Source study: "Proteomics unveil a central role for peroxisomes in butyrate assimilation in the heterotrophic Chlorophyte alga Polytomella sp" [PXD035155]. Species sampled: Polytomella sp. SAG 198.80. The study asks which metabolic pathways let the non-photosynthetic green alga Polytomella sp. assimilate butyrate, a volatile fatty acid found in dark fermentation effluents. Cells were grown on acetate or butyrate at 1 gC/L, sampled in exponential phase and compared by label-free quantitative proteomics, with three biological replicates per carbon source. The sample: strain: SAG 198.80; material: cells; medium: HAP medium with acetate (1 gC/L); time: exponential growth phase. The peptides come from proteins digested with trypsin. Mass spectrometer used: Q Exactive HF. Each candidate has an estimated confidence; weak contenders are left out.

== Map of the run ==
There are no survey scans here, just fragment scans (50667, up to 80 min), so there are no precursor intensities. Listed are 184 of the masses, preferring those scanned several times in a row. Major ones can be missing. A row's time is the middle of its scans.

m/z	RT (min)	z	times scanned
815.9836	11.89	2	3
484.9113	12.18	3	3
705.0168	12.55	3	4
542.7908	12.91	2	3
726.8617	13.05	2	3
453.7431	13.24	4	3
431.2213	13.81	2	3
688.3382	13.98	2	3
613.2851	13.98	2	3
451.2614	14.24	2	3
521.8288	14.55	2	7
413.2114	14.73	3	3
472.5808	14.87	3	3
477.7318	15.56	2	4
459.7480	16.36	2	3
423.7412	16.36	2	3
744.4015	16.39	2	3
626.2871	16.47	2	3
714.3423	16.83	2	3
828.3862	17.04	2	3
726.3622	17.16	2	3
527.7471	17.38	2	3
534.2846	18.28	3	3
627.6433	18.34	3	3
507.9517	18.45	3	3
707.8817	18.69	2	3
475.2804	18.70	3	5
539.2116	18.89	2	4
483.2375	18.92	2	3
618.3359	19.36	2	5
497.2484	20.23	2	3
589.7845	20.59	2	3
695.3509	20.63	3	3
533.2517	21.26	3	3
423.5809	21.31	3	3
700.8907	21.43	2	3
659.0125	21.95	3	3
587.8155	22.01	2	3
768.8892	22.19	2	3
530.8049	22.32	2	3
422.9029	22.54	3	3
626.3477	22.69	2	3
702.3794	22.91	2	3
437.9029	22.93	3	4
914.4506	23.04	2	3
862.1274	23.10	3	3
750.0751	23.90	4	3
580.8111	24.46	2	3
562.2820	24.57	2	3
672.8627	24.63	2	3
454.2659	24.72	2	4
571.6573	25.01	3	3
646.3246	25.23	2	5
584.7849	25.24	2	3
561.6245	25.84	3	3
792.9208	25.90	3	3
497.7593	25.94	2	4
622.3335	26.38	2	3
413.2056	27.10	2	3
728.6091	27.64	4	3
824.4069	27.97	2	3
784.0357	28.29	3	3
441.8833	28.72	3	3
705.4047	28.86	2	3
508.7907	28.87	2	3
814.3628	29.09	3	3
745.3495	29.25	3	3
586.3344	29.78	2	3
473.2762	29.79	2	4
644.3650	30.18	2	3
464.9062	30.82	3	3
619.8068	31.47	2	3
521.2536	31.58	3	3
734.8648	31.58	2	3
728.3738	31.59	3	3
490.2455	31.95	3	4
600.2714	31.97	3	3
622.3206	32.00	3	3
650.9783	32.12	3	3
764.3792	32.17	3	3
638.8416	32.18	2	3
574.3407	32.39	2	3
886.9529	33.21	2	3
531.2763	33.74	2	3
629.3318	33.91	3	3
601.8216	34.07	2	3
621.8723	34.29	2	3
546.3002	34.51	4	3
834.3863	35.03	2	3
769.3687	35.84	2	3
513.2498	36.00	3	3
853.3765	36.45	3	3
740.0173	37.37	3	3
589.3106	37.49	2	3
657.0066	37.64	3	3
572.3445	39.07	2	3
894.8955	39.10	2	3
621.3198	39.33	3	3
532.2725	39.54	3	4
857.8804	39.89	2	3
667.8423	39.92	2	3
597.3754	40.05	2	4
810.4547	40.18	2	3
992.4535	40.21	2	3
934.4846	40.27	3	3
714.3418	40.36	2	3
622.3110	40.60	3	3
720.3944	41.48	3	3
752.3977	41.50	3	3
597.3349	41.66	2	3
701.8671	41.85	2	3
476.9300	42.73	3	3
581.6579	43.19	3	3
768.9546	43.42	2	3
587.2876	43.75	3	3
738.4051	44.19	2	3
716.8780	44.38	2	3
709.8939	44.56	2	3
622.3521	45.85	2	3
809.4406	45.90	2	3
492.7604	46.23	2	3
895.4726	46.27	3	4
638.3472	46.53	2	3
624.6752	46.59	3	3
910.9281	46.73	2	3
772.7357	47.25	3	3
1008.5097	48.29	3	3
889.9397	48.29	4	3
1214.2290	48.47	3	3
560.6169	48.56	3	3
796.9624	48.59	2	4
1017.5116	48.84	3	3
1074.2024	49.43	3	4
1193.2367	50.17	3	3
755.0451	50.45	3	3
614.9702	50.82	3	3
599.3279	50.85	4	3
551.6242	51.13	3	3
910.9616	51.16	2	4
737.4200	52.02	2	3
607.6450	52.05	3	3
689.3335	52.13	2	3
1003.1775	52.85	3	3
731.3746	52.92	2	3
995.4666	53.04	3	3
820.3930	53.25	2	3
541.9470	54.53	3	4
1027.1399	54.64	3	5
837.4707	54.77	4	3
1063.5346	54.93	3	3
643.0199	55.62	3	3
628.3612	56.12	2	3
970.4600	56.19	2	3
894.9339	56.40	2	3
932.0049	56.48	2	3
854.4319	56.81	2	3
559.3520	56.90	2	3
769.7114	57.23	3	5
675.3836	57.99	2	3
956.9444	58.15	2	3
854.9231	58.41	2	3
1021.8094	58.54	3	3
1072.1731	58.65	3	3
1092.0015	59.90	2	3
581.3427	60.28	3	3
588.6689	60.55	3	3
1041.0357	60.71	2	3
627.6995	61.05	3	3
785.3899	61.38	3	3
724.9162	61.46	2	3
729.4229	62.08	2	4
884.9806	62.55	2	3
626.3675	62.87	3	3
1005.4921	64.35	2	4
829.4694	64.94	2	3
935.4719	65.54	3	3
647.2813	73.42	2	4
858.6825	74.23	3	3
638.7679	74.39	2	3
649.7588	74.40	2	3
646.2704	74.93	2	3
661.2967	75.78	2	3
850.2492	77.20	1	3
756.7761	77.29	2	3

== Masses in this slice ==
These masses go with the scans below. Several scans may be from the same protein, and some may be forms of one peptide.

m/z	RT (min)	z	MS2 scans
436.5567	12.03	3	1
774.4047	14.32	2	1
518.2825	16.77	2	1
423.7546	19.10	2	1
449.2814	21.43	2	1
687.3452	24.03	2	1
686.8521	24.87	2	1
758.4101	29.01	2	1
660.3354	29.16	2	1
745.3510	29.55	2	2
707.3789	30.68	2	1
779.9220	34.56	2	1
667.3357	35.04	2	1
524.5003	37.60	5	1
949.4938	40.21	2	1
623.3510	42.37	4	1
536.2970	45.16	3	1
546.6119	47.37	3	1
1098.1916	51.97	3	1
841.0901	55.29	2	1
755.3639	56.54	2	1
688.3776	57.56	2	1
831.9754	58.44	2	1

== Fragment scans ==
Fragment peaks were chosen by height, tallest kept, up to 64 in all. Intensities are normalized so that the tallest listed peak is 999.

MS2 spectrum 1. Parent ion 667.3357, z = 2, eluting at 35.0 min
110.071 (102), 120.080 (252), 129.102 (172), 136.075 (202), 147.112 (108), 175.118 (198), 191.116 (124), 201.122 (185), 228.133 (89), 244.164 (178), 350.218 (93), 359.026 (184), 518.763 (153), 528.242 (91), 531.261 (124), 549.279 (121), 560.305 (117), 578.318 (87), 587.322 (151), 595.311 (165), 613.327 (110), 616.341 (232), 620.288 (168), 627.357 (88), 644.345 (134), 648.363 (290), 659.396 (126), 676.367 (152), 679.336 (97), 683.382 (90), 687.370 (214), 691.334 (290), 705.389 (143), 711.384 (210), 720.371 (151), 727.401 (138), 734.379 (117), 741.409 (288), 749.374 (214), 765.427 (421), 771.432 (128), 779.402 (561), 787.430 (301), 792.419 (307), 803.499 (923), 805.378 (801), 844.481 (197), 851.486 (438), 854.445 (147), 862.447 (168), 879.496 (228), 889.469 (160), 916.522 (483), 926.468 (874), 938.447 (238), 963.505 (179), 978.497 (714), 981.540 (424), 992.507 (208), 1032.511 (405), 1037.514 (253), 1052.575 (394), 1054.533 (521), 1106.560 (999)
Putative IDs:
1. TSLNLNAVC[+57.0215]WR - medium, 80%
From: tRNA pseudouridine synthase (PPAR00522_LOCUS3873, A0A7S0UNF2, Polytomella parva), if the peptide is right
Identified fragments: {"y1": 175.118, "y4": 620.288, "y5": 691.334, "y6": 805.378, "y8": 1032.511}

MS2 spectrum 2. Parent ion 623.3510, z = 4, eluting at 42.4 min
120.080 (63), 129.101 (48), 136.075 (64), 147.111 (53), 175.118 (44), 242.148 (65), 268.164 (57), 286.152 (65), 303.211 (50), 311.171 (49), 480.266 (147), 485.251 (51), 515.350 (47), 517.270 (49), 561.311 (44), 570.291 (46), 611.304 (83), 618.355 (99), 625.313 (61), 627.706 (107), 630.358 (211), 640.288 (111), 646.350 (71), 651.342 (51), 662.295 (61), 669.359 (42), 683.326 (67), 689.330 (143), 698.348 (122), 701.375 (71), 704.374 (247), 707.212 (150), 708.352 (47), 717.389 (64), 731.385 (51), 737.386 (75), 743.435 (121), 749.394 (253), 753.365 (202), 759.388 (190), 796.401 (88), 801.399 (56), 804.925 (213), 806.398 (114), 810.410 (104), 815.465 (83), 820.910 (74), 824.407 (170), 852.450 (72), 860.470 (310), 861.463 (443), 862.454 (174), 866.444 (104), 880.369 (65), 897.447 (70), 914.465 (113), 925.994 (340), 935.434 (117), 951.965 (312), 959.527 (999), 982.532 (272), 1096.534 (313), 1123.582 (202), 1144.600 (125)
Putative IDs:
1. IQATLLEIHRLENVTEDGLVVK - fairly high, 90%
From: peptidylprolyl isomerase (PPAR00522_LOCUS7762, A0A7S0UYM0, Polytomella parva)
Identified fragments: {"y1-H2O": 129.101, "y1": 147.111, "b2": 242.148, "y9++": 480.266, "y5": 515.350, "y14++": 804.925, "y8": 860.470, "y15++": 861.463, "y16++": 925.994, "y9": 959.527, "y17++": 982.532}

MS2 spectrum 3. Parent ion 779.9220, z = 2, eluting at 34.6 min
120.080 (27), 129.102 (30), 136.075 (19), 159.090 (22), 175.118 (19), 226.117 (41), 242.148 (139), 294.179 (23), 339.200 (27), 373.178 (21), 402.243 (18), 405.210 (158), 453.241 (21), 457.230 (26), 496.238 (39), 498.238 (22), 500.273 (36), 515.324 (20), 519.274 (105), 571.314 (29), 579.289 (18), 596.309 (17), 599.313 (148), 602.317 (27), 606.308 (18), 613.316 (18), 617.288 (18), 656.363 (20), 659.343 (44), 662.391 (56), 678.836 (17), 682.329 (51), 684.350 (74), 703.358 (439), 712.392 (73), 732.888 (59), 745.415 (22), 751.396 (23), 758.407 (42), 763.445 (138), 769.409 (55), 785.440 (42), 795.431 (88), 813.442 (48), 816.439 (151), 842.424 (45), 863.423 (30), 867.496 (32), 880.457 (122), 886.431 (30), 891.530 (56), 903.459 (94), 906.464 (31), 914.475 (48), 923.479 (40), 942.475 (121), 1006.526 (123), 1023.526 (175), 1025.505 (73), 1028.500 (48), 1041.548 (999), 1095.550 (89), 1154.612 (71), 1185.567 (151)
Putative IDs:
1. LQYLPQLPSPTSSK - high, 98%
From: Uncharacterized protein (PPAR00522_LOCUS19898, A0A7S0YQZ0, Polytomella parva)
Identified fragments: {"y1-H2O": 129.102, "imm(Y)": 136.075, "PQ internal": 226.117, "b2": 242.148, "LPQ internal": 339.200, "b3": 405.210, "y5": 519.274, "y6": 606.308, "y7": 703.358, "y8": 816.439, "y10": 1041.548}

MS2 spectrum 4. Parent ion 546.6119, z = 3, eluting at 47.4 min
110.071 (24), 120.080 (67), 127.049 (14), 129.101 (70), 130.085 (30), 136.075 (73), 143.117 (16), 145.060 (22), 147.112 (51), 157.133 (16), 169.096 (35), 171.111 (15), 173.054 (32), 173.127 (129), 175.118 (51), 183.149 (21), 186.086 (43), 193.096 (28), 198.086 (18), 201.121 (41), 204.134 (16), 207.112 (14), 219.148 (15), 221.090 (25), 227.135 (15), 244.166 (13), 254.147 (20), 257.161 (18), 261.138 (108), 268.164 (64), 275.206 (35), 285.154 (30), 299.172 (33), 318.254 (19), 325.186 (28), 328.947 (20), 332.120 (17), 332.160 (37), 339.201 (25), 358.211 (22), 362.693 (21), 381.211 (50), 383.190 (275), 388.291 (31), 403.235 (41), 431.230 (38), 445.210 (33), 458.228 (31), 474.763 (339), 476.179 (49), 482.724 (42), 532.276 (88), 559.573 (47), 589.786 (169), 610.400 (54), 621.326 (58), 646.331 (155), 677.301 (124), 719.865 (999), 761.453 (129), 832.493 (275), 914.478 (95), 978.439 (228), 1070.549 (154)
Putative IDs:
1. DGDGYANLAEMLLKK - fairly high, 90%
From: TNase-like domain-containing protein (PPAR00522_LOCUS2968, A0A7S0YB02, Polytomella parva)
Identified fragments: {"y1-H2O": 129.101, "y1-NH3": 130.085, "imm(Y)": 136.075, "a2": 145.060, "y1": 147.112, "b2": 173.054, "y2": 275.206, "y3": 388.291, "y6": 761.453, "y7": 832.493}

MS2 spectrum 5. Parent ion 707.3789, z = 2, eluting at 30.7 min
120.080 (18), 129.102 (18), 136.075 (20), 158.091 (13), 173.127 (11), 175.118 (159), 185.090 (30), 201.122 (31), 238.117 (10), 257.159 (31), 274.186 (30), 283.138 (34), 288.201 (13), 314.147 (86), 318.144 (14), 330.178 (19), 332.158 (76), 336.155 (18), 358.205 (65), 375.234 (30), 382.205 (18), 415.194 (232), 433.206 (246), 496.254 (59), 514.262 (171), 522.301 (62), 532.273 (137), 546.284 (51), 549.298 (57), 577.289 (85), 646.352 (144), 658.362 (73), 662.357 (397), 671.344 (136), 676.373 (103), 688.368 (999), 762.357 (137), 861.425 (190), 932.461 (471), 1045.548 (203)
Putative IDs:
1. LGPTLAVTDEELR - high, 99%
From: Uncharacterized protein (PPAR00522_LOCUS9858, A0A7S0YJD4, Polytomella parva)
Identified fragments: {"y1-NH3": 158.091, "y1": 175.118, "y2": 288.201, "y4": 546.284, "y6": 762.357, "y7": 861.425, "y8": 932.461, "y9": 1045.548}

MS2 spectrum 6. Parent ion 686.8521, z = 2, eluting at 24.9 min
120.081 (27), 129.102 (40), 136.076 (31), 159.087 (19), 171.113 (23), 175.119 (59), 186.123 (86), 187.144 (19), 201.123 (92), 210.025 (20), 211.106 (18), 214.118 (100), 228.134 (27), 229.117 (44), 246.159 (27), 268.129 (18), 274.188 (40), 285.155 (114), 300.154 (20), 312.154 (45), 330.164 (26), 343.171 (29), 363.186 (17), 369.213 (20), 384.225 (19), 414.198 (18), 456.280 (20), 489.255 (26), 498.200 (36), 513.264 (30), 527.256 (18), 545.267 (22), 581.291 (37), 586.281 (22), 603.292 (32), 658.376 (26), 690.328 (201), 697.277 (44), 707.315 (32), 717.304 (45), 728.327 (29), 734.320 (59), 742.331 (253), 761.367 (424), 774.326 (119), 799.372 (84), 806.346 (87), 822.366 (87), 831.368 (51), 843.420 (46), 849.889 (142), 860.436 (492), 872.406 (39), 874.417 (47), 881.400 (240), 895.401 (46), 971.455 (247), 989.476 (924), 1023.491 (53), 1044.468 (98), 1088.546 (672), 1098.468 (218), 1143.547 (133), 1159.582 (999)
Putative IDs:
1. NVAVEVASNGWAR - high, 99%
From: TNase-like domain-containing protein (PPAR00522_LOCUS2968, A0A7S0YB02, Polytomella parva)
Identified fragments: {"VA internal": 171.113, "y1": 175.119, "a2": 186.123, "VE-CO internal": 201.123, "VE-H2O internal": 211.106, "b2": 214.118, "VE internal": 229.117, "y2": 246.159, "b3-NH3": 268.129, "b3": 285.155, "AVE internal": 300.154, "b4": 384.225, "y4": 489.255, "b5": 513.264, "y5": 603.292, "y6": 690.328, "y7": 761.367, "y8": 860.436, "y9": 989.476, "y10": 1088.546, "y11": 1159.582}

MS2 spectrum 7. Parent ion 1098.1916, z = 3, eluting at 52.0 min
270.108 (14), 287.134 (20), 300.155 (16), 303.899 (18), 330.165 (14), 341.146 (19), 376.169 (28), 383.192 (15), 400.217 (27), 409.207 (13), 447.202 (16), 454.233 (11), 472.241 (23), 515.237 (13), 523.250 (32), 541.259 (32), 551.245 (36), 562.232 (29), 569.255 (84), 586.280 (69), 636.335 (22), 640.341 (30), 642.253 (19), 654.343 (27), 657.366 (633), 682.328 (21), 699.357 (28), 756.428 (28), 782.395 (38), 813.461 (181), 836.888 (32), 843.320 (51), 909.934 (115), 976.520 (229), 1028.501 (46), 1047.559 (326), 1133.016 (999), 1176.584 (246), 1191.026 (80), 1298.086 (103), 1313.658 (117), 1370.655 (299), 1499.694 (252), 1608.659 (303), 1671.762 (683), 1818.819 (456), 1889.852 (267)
Putative IDs:
1. IGETANITLDPMFAFGDEGHEAYGVPGGASIR - high, 99%
From: peptidylprolyl isomerase (PPAR00522_LOCUS7762, A0A7S0UYM0, Polytomella parva)
Identified fragments: {"TAN internal": 287.134, "b3": 300.155, "TLD internal": 330.165, "PMF internal": 376.169, "b4-H2O": 383.192, "TANI internal": 400.217, "PMFA internal": 447.202, "b5-H2O": 454.233, "b5": 472.241, "b6-NH3": 569.255, "b6": 586.280, "y7-NH3": 640.341, "y7": 657.366, "b7-NH3": 682.328, "b7": 699.357, "y8": 756.428, "b8-H2O": 782.395, "y9": 813.461, "y18++": 909.934, "y10": 976.520, "y11": 1047.559, "y22++": 1133.016, "y12": 1176.584, "y13": 1313.658, "y14": 1370.655, "y17": 1671.762, "y18": 1818.819, "y19": 1889.852}

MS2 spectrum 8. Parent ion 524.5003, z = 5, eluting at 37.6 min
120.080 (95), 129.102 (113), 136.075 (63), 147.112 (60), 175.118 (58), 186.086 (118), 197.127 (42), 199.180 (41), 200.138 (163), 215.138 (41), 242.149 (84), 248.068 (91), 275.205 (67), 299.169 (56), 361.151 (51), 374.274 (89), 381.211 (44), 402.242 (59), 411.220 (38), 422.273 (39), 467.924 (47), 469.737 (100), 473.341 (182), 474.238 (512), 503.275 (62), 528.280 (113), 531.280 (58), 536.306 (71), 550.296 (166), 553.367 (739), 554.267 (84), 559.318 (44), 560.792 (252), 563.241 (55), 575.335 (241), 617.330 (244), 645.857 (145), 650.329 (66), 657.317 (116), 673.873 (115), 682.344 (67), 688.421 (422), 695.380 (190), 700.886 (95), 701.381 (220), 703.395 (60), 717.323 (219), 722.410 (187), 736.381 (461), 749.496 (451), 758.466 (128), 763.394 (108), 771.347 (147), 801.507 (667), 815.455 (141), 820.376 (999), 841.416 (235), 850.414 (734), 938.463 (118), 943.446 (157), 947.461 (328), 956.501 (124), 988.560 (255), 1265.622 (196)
Relative to scan 2, the neutral mass is about 128.09 Da heavier. Shared peaks include that scan's b2 and y1. Shifted by that mass: that scan's y8 to 988.560 (y9 here).
Putative IDs:
1. IQATLLEIHRLENVTEDGLVVKK - fairly high, 90%
From: peptidylprolyl isomerase (PPAR00522_LOCUS7762, A0A7S0UYM0, Polytomella parva)
Identified fragments: {"y1-H2O": 129.102, "y1": 147.112, "b2": 242.149, "y2": 275.205, "y3": 374.274, "y4": 473.341, "b12-NH3++": 700.886, "y13++": 722.410, "y7": 758.466, "y9": 988.560}

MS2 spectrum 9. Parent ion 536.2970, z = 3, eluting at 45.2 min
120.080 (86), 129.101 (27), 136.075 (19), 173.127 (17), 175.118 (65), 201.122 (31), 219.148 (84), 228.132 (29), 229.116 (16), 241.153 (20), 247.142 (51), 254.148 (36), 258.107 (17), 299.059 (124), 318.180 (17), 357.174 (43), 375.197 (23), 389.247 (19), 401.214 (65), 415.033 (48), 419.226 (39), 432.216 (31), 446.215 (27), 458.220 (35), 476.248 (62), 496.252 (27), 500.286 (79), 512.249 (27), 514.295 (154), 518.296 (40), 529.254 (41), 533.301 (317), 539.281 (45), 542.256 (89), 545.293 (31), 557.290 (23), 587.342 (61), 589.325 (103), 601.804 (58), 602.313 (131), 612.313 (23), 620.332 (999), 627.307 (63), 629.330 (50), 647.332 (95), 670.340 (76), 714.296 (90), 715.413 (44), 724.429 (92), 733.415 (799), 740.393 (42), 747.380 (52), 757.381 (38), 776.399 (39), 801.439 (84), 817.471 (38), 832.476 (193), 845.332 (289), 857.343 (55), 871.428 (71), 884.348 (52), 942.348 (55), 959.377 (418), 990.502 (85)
Putative IDs:
1. FVATVEQVLSGSTLR - high, 99%
From: TNase-like domain-containing protein (PPAR00522_LOCUS2968, A0A7S0YB02, Polytomella parva)
Identified fragments: {"imm(F)": 120.080, "TV-CO internal": 173.127, "y1": 175.118, "TV internal": 201.122, "a2": 219.148, "QV internal": 228.132, "VE internal": 229.116, "b2": 247.142, "EQ internal": 258.107, "b3": 318.180, "VEQ internal": 357.174, "y3": 389.247, "b4-H2O": 401.214, "b4": 419.226, "TVEQ internal": 458.220, "b5-H2O": 500.286, "b5": 518.296, "y5": 533.301, "y10++": 545.293, "y6": 620.332, "b6-H2O": 629.330, "b6": 647.332, "y7": 733.415, "b7-H2O": 757.381, "y8": 832.476}

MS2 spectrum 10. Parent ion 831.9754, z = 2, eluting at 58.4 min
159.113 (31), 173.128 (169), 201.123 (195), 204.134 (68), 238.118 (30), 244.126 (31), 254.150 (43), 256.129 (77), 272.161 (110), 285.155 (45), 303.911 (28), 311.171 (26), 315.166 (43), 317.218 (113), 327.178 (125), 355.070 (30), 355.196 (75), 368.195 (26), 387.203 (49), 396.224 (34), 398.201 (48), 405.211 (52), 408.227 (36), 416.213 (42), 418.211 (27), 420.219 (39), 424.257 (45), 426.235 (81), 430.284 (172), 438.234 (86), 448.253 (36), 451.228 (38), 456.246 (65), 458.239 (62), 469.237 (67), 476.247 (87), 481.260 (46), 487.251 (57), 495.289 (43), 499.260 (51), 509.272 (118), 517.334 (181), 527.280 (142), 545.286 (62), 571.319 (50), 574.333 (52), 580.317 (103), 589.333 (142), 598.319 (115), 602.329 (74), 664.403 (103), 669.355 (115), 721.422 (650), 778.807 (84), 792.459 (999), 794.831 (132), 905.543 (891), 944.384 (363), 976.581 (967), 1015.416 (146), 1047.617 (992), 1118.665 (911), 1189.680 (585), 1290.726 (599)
Putative IDs:
1. TVATTAAAAIAGFSLLGK - high, 99%
From: Sulphur transport domain-containing protein (PPAR00522_LOCUS16368, A0A7S0VCB4, Polytomella parva)
Identified fragments: {"a2": 173.128, "b2": 201.123, "y2": 204.134, "b3-H2O": 254.150, "b3": 272.161, "AAAA internal": 285.155, "TAAA internal": 315.166, "y3": 317.218, "b4-H2O": 355.196, "GFSL internal": 405.211, "b5-H2O": 456.246, "y5": 517.334, "b6-H2O": 527.280, "b6": 545.286, "b7-H2O": 598.319, "y6": 664.403, "b8-H2O": 669.355, "y7": 721.422, "y8": 792.459, "y9": 905.543, "y10": 976.581, "y11": 1047.617, "y12": 1118.665}

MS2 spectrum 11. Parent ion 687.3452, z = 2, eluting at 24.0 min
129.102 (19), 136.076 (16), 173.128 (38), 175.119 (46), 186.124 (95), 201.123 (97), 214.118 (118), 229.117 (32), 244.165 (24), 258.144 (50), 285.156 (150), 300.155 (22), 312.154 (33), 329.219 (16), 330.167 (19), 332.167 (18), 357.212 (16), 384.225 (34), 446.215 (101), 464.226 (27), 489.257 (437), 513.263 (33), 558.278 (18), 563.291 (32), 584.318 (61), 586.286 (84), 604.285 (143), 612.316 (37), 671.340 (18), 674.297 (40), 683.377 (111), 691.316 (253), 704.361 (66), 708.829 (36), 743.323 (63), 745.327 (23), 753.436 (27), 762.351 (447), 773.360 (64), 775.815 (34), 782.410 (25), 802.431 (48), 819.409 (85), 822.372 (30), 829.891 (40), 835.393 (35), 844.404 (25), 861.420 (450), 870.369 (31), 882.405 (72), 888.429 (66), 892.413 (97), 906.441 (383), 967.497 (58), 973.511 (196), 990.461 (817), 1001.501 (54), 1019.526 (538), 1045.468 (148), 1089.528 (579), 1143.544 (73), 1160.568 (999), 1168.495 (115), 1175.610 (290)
Against scan 6, the neutral mass is about 0.99 Da heavier. The peaks in common include scan 6's b2, b3, b4, b5, y1 and y4. Shifted by that mass: scan 6's y5 to 604.285, y6 to 691.316, y7 to 762.351, y8 to 861.420, y9 to 990.461.
Putative IDs:
1. NVAVEVASN[+0.9840]GWAR - high, 99%
From: TNase-like domain-containing protein (PPAR00522_LOCUS2968, A0A7S0YB02, Polytomella parva)
Identified fragments: {"y1": 175.119, "a2": 186.124, "VE-CO internal": 201.123, "b2": 214.118, "VE internal": 229.117, "VAS internal": 258.144, "b3": 285.156, "AVE internal": 300.155, "b4": 384.225, "y4": 489.257, "b5": 513.263, "y5": 604.285, "b7": 683.377, "y6": 691.316, "y7-NH3": 745.327, "y7": 762.351, "y8": 861.420, "y9": 990.461, "y10": 1089.528, "y11-NH3": 1143.544, "y11": 1160.568}

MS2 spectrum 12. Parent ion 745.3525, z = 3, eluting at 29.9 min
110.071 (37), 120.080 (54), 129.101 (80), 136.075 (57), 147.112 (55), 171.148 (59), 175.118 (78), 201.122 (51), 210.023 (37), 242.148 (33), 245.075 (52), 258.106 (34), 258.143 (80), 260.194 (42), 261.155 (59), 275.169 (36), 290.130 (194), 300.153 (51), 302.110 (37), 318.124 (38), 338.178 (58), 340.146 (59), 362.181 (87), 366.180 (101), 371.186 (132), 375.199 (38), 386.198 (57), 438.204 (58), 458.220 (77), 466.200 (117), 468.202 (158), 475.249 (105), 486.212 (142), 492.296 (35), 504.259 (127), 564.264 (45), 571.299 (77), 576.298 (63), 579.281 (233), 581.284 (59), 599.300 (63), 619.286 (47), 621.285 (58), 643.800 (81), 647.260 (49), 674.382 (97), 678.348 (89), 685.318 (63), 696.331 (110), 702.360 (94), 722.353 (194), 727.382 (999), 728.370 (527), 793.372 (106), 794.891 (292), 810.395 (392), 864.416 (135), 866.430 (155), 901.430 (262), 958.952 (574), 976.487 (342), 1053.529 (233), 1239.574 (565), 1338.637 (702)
Putative IDs:
1. MWDAAAHLVADDKSFTAEQK - high, 99%
From: peptidylprolyl isomerase (PPAR00522_LOCUS7762, A0A7S0UYM0, Polytomella parva)
Identified fragments: {"imm(H)": 110.071, "imm(F)": 120.080, "y1-H2O": 129.101, "y1": 147.112, "EQ internal": 258.106, "y2-NH3": 258.143, "y2": 275.169, "a2": 290.130, "WD internal": 302.110, "b2": 318.124, "y6++": 362.181, "y3-H2O": 386.198, "y4-NH3": 458.220, "y4": 475.249, "y5": 576.298, "y7-NH3": 793.372, "y14++": 794.891, "y7": 810.395, "y18++": 958.952, "y9": 1053.529, "y11": 1239.574, "y12": 1338.637}

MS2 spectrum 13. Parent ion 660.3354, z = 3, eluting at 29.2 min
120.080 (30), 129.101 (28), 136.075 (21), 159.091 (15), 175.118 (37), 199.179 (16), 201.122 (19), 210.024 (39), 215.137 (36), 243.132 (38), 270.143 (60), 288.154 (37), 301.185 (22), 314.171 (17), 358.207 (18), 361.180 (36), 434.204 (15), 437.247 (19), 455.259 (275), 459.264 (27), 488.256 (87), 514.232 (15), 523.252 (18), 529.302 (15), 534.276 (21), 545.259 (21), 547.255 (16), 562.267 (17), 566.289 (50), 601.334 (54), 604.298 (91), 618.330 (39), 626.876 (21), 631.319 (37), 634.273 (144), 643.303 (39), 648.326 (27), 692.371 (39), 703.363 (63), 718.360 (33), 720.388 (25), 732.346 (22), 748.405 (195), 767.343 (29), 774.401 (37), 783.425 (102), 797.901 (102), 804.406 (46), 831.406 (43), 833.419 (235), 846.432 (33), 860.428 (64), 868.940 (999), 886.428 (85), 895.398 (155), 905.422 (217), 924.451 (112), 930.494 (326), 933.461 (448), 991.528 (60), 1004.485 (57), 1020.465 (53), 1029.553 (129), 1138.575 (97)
Putative IDs:
1. IEAAGNREFGSVFLGQQR - high, 99%
From: TNase-like domain-containing protein (PPAR00522_LOCUS2968, A0A7S0YB02, Polytomella parva)
Identified fragments: {"imm(F)": 120.080, "y1": 175.118, "a2": 215.137, "b2": 243.132, "b3": 314.171, "y4": 488.256, "b10++": 523.252, "NREF internal": 547.255, "y5": 601.334, "y12-H2O++": 703.363, "y6": 748.405, "y14++": 797.901, "y15++": 833.419, "y16-NH3++": 860.428, "y16++": 868.940, "y17-H2O++": 924.451, "y17++": 933.461, "y9": 991.528}
Probable second peptide in the scan: TSVVFSLQPGPGK, 2+, precursor 658.86. Ions: b3 288.154, y3 301.185, y4 358.207, y5 455.259, y9 930.494

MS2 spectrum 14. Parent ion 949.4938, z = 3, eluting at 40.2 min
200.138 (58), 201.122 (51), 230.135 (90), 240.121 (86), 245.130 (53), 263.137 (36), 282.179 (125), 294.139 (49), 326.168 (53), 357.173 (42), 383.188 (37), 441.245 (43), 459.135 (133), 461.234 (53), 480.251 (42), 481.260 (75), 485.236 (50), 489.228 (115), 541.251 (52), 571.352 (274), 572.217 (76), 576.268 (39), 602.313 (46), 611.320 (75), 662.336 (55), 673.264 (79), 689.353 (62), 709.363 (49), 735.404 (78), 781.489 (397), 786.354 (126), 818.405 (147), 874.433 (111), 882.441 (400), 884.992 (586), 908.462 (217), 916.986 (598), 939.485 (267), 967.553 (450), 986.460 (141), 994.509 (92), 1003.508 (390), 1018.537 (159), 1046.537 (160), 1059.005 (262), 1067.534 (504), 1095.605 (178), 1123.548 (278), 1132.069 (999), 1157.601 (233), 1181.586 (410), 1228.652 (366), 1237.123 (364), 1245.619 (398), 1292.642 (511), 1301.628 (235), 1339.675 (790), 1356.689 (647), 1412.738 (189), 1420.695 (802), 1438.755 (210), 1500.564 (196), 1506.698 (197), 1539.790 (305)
Putative IDs:
1. NLEQVEQQIQLISAEQNNRPNPQR - fairly high, 90%
From: Ubiquitin conjugation factor E4 core domain-containing protein (PPAR00522_LOCUS21428, A0A7S0YT21, Polytomella parva)
Identified fragments: {"a2": 200.138, "b3": 357.173, "y7++": 441.245, "b4": 485.236, "y5": 611.320, "y11++": 662.336, "y15-NH3++": 874.433, "y16++": 939.485, "y17-H2O++": 994.509, "y17++": 1003.508, "y18++": 1067.534, "y19-NH3++": 1123.548, "y19++": 1132.069, "y20++": 1181.586, "y21-NH3++": 1237.123, "y21++": 1245.619, "y22-NH3++": 1301.628, "y13-NH3": 1506.698}

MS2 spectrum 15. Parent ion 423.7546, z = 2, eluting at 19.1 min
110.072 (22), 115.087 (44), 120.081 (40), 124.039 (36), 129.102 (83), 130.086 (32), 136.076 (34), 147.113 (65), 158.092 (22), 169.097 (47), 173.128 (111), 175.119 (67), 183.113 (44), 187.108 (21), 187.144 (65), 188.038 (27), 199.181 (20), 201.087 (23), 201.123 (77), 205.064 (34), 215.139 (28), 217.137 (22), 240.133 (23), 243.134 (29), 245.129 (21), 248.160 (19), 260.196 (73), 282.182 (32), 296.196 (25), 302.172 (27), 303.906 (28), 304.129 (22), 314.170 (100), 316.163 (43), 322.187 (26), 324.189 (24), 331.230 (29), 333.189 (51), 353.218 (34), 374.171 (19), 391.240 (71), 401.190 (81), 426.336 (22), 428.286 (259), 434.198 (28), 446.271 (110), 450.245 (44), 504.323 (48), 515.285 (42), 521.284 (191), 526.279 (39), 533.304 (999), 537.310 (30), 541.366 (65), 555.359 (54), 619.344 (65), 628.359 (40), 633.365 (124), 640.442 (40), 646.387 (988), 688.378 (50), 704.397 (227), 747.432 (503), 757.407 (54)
Putative IDs:
1. VTISLTGR - high, 99%
From: peptidylprolyl isomerase (PPAR00522_LOCUS7762, A0A7S0UYM0, Polytomella parva)
Identified fragments: {"y1-NH3": 158.092, "a2": 173.128, "y1": 175.119, "b2-H2O": 183.113, "TI-CO internal": 187.144, "b2": 201.123, "TI internal": 215.139, "b3-H2O": 296.196, "TIS internal": 302.172, "y3-NH3": 316.163, "y3": 333.189, "y4": 446.271, "y5": 533.304, "y6": 646.387, "y7": 747.432}

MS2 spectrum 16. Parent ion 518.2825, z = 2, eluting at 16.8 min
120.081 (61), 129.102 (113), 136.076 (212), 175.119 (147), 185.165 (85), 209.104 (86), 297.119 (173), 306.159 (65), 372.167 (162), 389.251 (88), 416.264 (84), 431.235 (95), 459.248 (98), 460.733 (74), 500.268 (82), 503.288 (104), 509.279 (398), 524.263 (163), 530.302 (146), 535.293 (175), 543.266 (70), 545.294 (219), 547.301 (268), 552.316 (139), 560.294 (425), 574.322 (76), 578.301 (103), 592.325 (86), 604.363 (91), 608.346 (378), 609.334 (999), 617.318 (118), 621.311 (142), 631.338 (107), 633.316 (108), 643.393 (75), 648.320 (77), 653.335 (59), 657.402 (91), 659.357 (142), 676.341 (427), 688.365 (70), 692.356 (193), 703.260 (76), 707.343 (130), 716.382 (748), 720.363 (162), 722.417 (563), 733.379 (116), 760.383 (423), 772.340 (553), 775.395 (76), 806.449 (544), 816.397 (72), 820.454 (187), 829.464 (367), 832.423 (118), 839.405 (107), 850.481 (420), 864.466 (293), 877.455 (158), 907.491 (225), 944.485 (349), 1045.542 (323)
Putative IDs:
1. QGQLGYTLR - high, 99%
From: Uncharacterized protein (PPAR00522_LOCUS19898, A0A7S0YQZ0, Polytomella parva)
Identified fragments: {"imm(Y)": 136.076, "y1": 175.119, "b3-NH3": 297.119, "y3": 389.251, "p-H2O++": 509.279, "y4-NH3": 535.293, "y4": 552.316, "y5": 609.334, "y6": 722.417, "y7": 850.481, "y8": 907.491}

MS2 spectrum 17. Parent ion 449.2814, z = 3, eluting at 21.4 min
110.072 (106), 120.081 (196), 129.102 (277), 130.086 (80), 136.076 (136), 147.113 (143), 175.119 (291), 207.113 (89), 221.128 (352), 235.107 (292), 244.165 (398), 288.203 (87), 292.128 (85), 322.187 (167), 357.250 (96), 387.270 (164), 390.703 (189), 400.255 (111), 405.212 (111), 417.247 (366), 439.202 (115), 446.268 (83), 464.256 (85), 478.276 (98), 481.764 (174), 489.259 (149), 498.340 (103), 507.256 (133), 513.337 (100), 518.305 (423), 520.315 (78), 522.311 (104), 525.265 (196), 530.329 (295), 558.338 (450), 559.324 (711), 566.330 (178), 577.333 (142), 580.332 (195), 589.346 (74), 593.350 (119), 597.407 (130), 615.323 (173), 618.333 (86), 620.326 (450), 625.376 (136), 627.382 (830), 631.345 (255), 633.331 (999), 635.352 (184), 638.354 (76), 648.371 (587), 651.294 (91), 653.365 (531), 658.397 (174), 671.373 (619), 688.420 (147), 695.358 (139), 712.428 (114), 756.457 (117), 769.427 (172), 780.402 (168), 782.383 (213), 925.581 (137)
Putative IDs:
1. ALHVGLKPILER - high, 98%
From: Ubiquitin conjugation factor E4 core domain-containing protein (PPAR00522_LOCUS21428, A0A7S0YT21, Polytomella parva)
Identified fragments: {"imm(H)": 110.072, "y1": 175.119, "b3": 322.187, "y3": 417.247, "b5": 478.276, "y4": 530.329, "y5": 627.382, "y8": 925.581}

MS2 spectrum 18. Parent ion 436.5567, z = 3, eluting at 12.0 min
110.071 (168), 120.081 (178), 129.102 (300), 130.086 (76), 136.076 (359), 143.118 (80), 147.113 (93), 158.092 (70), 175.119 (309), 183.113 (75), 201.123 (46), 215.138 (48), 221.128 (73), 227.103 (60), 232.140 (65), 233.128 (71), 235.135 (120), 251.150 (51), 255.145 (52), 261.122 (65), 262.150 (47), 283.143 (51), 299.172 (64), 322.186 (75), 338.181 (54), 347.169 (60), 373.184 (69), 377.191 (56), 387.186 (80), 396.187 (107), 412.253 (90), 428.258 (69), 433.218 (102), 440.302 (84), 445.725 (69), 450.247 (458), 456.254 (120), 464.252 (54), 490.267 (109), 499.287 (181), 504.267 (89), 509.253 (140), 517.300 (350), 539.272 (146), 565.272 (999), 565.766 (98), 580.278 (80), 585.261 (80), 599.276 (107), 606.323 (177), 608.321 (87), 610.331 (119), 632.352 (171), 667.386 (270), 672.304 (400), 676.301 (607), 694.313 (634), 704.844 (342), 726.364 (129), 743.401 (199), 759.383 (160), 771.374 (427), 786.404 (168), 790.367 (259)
Putative IDs:
1. KTLSSPEDQFR - high, 99%
From: peptidylprolyl isomerase (PPAR00522_LOCUS7762, A0A7S0UYM0, Polytomella parva)
Identified fragments: {"imm(F)": 120.081, "y1-NH3": 158.092, "y1": 175.119, "LS-H2O internal": 183.113, "LS internal": 201.123, "TL internal": 215.138, "PE internal": 227.103, "y4++": 283.143, "y2": 322.186, "y6-H2O++": 387.186, "y6++": 396.187, "b4-H2O": 412.253, "y3-NH3": 433.218, "y3": 450.247, "b5-H2O": 499.287, "b5": 517.300, "y4": 565.272, "y5-H2O": 676.301, "y5": 694.313, "b7-NH3": 726.364, "b7": 743.401}

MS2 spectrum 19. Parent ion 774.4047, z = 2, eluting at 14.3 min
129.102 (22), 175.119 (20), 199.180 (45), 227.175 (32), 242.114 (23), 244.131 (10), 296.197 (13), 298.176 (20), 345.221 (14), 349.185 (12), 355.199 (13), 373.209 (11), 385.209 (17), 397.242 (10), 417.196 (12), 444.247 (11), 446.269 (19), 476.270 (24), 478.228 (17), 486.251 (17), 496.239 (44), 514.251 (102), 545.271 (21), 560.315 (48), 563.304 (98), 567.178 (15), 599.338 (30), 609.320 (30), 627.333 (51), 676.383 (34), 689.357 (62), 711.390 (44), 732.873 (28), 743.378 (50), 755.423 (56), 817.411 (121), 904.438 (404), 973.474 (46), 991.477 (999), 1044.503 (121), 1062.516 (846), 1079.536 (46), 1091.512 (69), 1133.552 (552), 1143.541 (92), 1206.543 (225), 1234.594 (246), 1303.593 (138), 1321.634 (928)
Putative IDs:
1. LLSTAASSQENTGLR - high, 99%
From: Ubiquitin conjugation factor E4 core domain-containing protein (PPAR00522_LOCUS21428, A0A7S0YT21, Polytomella parva)
Identified fragments: {"y1": 175.119, "a2": 199.180, "b2": 227.175, "TAA internal": 244.131, "b3-H2O": 296.197, "y3": 345.221, "LSTA internal": 373.209, "b4-H2O": 397.242, "y4": 446.269, "y9++": 496.239, "y5": 560.315, "y6": 689.357, "y7": 817.411, "y8": 904.438, "y9-H2O": 973.474, "y9": 991.477, "y10-H2O": 1044.503, "y10": 1062.516, "y11": 1133.552, "y12": 1234.594, "y13": 1321.634}

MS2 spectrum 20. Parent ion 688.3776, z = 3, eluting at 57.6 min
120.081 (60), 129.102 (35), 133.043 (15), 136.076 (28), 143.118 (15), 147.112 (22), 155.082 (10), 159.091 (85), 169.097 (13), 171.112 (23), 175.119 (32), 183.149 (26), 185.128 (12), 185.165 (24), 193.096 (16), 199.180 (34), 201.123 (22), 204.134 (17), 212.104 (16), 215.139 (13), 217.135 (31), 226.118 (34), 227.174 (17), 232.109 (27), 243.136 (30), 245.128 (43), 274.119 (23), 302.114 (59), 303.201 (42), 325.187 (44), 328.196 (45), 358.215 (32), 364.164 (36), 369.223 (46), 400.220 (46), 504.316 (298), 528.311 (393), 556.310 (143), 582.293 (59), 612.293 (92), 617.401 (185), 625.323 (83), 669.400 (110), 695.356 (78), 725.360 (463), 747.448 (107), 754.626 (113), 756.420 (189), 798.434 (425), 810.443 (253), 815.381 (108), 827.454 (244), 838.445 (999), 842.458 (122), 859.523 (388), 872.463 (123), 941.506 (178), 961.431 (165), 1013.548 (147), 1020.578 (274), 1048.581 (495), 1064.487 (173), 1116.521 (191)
Putative IDs:
1. RYEYLLPLWALDPQVGK as its M+2 isotope - high, 99%
From: tRNA pseudouridine synthase (PPAR00522_LOCUS3873, A0A7S0UNF2, Polytomella parva)
Identified fragments: {"y1-H2O": 129.102, "imm(Y)": 136.076, "y1": 147.112, "imm(W)": 159.091, "AL internal": 185.128, "LL-CO internal": 199.180, "y2": 204.134, "PQ internal": 226.118, "LL internal": 227.174, "y3": 303.201, "PQV internal": 325.187, "y5": 528.311, "y6-H2O": 625.323, "b5": 725.360, "y7": 756.420, "y14-NH3++": 798.434, "y8-NH3": 810.443, "y8": 827.454, "b6": 838.445, "y9": 1013.548, "b8": 1048.581}

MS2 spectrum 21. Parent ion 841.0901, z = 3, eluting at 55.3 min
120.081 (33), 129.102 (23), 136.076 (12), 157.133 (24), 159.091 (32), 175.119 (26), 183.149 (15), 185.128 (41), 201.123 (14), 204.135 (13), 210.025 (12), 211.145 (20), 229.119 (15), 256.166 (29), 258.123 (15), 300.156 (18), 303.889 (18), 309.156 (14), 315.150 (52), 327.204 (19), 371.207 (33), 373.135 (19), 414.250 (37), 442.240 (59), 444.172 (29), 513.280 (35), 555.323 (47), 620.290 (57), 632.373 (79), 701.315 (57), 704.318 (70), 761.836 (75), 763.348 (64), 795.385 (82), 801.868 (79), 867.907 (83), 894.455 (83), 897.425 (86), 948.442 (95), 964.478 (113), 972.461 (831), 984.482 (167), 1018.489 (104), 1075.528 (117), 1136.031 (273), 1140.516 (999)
Putative IDs:
1. LAAWLAIAADADAKPFFETGEEGK - fairly high, 90%
From: peptidylprolyl isomerase (PPAR00522_LOCUS7762, A0A7S0UYM0, Polytomella parva)
Identified fragments: {"imm(F)": 120.081, "y1-H2O": 129.102, "a2": 157.133, "imm(W)": 159.091, "b2": 185.128, "y2": 204.135, "b3": 256.166, "AIAA internal": 327.204, "AWL internal": 371.207, "ADAD internal": 373.135, "a4": 414.250, "b4": 442.240, "b5": 555.323, "y6": 620.290, "y14++": 763.348, "y18++": 948.442, "y10": 1140.516}

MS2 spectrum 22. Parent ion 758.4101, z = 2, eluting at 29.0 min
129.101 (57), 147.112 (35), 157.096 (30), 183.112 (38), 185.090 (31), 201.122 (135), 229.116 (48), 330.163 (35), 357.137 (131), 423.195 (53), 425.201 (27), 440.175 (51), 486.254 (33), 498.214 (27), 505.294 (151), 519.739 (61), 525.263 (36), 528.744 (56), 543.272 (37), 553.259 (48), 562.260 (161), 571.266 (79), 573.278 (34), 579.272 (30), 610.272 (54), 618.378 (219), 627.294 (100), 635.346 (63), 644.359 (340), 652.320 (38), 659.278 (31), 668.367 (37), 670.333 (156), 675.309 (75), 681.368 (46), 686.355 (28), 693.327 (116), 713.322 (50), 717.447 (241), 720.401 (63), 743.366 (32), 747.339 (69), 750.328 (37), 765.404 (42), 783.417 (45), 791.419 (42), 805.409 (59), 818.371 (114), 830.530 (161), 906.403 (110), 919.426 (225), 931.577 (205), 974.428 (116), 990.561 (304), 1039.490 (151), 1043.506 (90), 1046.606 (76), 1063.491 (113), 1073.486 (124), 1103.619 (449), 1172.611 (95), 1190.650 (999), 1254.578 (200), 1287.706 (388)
Putative IDs:
1. EVPSGDTLVISATVK - high, 99%
From: TNase-like domain-containing protein (PPAR00522_LOCUS2968, A0A7S0YB02, Polytomella parva)
Identified fragments: {"y1-H2O": 129.101, "y1": 147.112, "PS-CO internal": 157.096, "PS internal": 185.090, "a2": 201.122, "b2": 229.116, "DTL internal": 330.163, "PSGD internal": 357.137, "y5": 505.294, "PSGDTL internal": 571.266, "y6": 618.378, "y13-H2O++": 635.346, "y13++": 644.359, "y7": 717.447, "y8": 830.530, "y9": 931.577, "y10": 1046.606, "y11": 1103.619, "y12": 1190.650, "y13": 1287.706}

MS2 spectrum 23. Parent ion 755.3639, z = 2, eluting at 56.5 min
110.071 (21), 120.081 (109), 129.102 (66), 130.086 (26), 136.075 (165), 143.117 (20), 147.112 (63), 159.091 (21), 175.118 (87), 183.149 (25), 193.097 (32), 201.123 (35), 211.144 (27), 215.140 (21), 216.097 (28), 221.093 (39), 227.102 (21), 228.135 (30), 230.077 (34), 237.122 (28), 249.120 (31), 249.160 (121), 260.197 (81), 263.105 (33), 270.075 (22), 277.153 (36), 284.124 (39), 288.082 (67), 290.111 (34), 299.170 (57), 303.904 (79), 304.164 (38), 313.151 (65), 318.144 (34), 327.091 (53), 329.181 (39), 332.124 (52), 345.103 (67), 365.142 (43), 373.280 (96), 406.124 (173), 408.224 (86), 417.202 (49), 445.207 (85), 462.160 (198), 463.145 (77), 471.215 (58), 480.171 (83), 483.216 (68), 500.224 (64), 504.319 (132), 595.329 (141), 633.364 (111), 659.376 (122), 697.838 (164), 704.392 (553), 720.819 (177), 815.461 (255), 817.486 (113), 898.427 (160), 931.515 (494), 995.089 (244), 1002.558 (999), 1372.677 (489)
Relative to scan 4, this peptide measures about 128.10 Da lighter. The peaks in common include scan 4's y1. Moved by the same mass: that scan's y3 to 260.197 (y2 here), y6 to 633.364 (y5 here), y7 to 704.392 (y6 here).
Putative IDs:
1. DGDGYANLAEMLLK - high, 99%
From: TNase-like domain-containing protein (PPAR00522_LOCUS2968, A0A7S0YB02, Polytomella parva)
Identified fragments: {"y1-H2O": 129.102, "y1-NH3": 130.086, "imm(Y)": 136.075, "y1": 147.112, "GY-CO internal": 193.097, "GY internal": 221.093, "NL internal": 228.135, "GDG internal": 230.077, "y2": 260.197, "b3-H2O": 270.075, "b3": 288.082, "ANL internal": 299.170, "b4-H2O": 327.091, "AEM internal": 332.124, "b4": 345.103, "y3": 373.280, "LAEM internal": 445.207, "y4": 504.319, "y5": 633.364, "y6": 704.392, "y7": 817.486, "y8": 931.515, "y9": 1002.558}

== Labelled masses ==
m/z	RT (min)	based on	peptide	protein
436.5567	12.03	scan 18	KTLSSPEDQFR	peptidylprolyl isomerase (A0A7S0UYM0)
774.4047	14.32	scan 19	LLSTAASSQENTGLR	Ubiquitin conjugation factor E4 core domain-containing protein (A0A7S0YT21)
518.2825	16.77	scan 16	QGQLGYTLR	Uncharacterized protein (A0A7S0YQZ0)
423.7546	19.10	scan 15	VTISLTGR	peptidylprolyl isomerase (A0A7S0UYM0)
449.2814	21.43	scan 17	ALHVGLKPILER	Ubiquitin conjugation factor E4 core domain-containing protein (A0A7S0YT21)
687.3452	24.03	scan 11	NVAVEVASN[+0.9840]GWAR	TNase-like domain-containing protein (A0A7S0YB02)
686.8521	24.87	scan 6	NVAVEVASNGWAR	TNase-like domain-containing protein (A0A7S0YB02)
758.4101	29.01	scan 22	EVPSGDTLVISATVK	TNase-like domain-containing protein (A0A7S0YB02)
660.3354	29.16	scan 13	IEAAGNREFGSVFLGQQR	TNase-like domain-containing protein (A0A7S0YB02)
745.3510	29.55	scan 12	MWDAAAHLVADDKSFTAEQK	peptidylprolyl isomerase (A0A7S0UYM0)
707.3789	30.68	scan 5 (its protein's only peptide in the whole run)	LGPTLAVTDEELR	Uncharacterized protein (A0A7S0YJD4) (rests on one peptide)
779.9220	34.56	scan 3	LQYLPQLPSPTSSK	Uncharacterized protein (A0A7S0YQZ0)
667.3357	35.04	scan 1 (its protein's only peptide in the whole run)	TSLNLNAVC[+57.0215]WR (uncertain)	tRNA pseudouridine synthase (A0A7S0UNF2), if the peptide is right (rests on one peptide)
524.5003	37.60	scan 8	IQATLLEIHRLENVTEDGLVVKK	peptidylprolyl isomerase (A0A7S0UYM0)
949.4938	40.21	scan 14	NLEQVEQQIQLISAEQNNRPNPQR	Ubiquitin conjugation factor E4 core domain-containing protein (A0A7S0YT21)
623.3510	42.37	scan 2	IQATLLEIHRLENVTEDGLVVK	peptidylprolyl isomerase (A0A7S0UYM0)
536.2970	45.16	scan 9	FVATVEQVLSGSTLR	TNase-like domain-containing protein (A0A7S0YB02)
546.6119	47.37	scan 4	DGDGYANLAEMLLKK	TNase-like domain-containing protein (A0A7S0YB02)
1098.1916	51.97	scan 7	IGETANITLDPMFAFGDEGHEAYGVPGGASIR	peptidylprolyl isomerase (A0A7S0UYM0)
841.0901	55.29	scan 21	LAAWLAIAADADAKPFFETGEEGK	peptidylprolyl isomerase (A0A7S0UYM0)
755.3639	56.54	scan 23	DGDGYANLAEMLLK	TNase-like domain-containing protein (A0A7S0YB02)
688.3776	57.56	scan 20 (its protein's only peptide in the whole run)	RYEYLLPLWALDPQVGK as its M+2 isotope	tRNA pseudouridine synthase (A0A7S0UNF2) (rests on one peptide)
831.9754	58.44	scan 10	TVATTAAAAIAGFSLLGK	Sulphur transport domain-containing protein (A0A7S0VCB4)

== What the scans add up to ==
- Scans 2, 7, 8, 12, 15, 18 and 21: 7 peptides of peptidylprolyl isomerase (PPAR00522_LOCUS7762, A0A7S0UYM0, Polytomella parva). These scans cover residues 184-207, 229-293, 301-308 and 431-450 of its 555 residues.
- Scans 3 and 16: 2 peptides of Uncharacterized protein (PPAR00522_LOCUS19898, A0A7S0YQZ0, Polytomella parva). These scans cover residues 143-156 and 307-315 of its 506 residues.
- Scans 4, 6, 9, 11, 13, 22 and 23: 6 peptides of TNase-like domain-containing protein (PPAR00522_LOCUS2968, A0A7S0YB02, Polytomella parva). These scans cover residues 12-26, 82-112, 180-194 and 373-387 of its 553 residues.
- Scans 14, 17 and 19: 3 peptides of Ubiquitin conjugation factor E4 core domain-containing protein (PPAR00522_LOCUS21428, A0A7S0YT21, Polytomella parva). These scans cover residues 559-573, 625-636 and 643-666 of its 910 residues.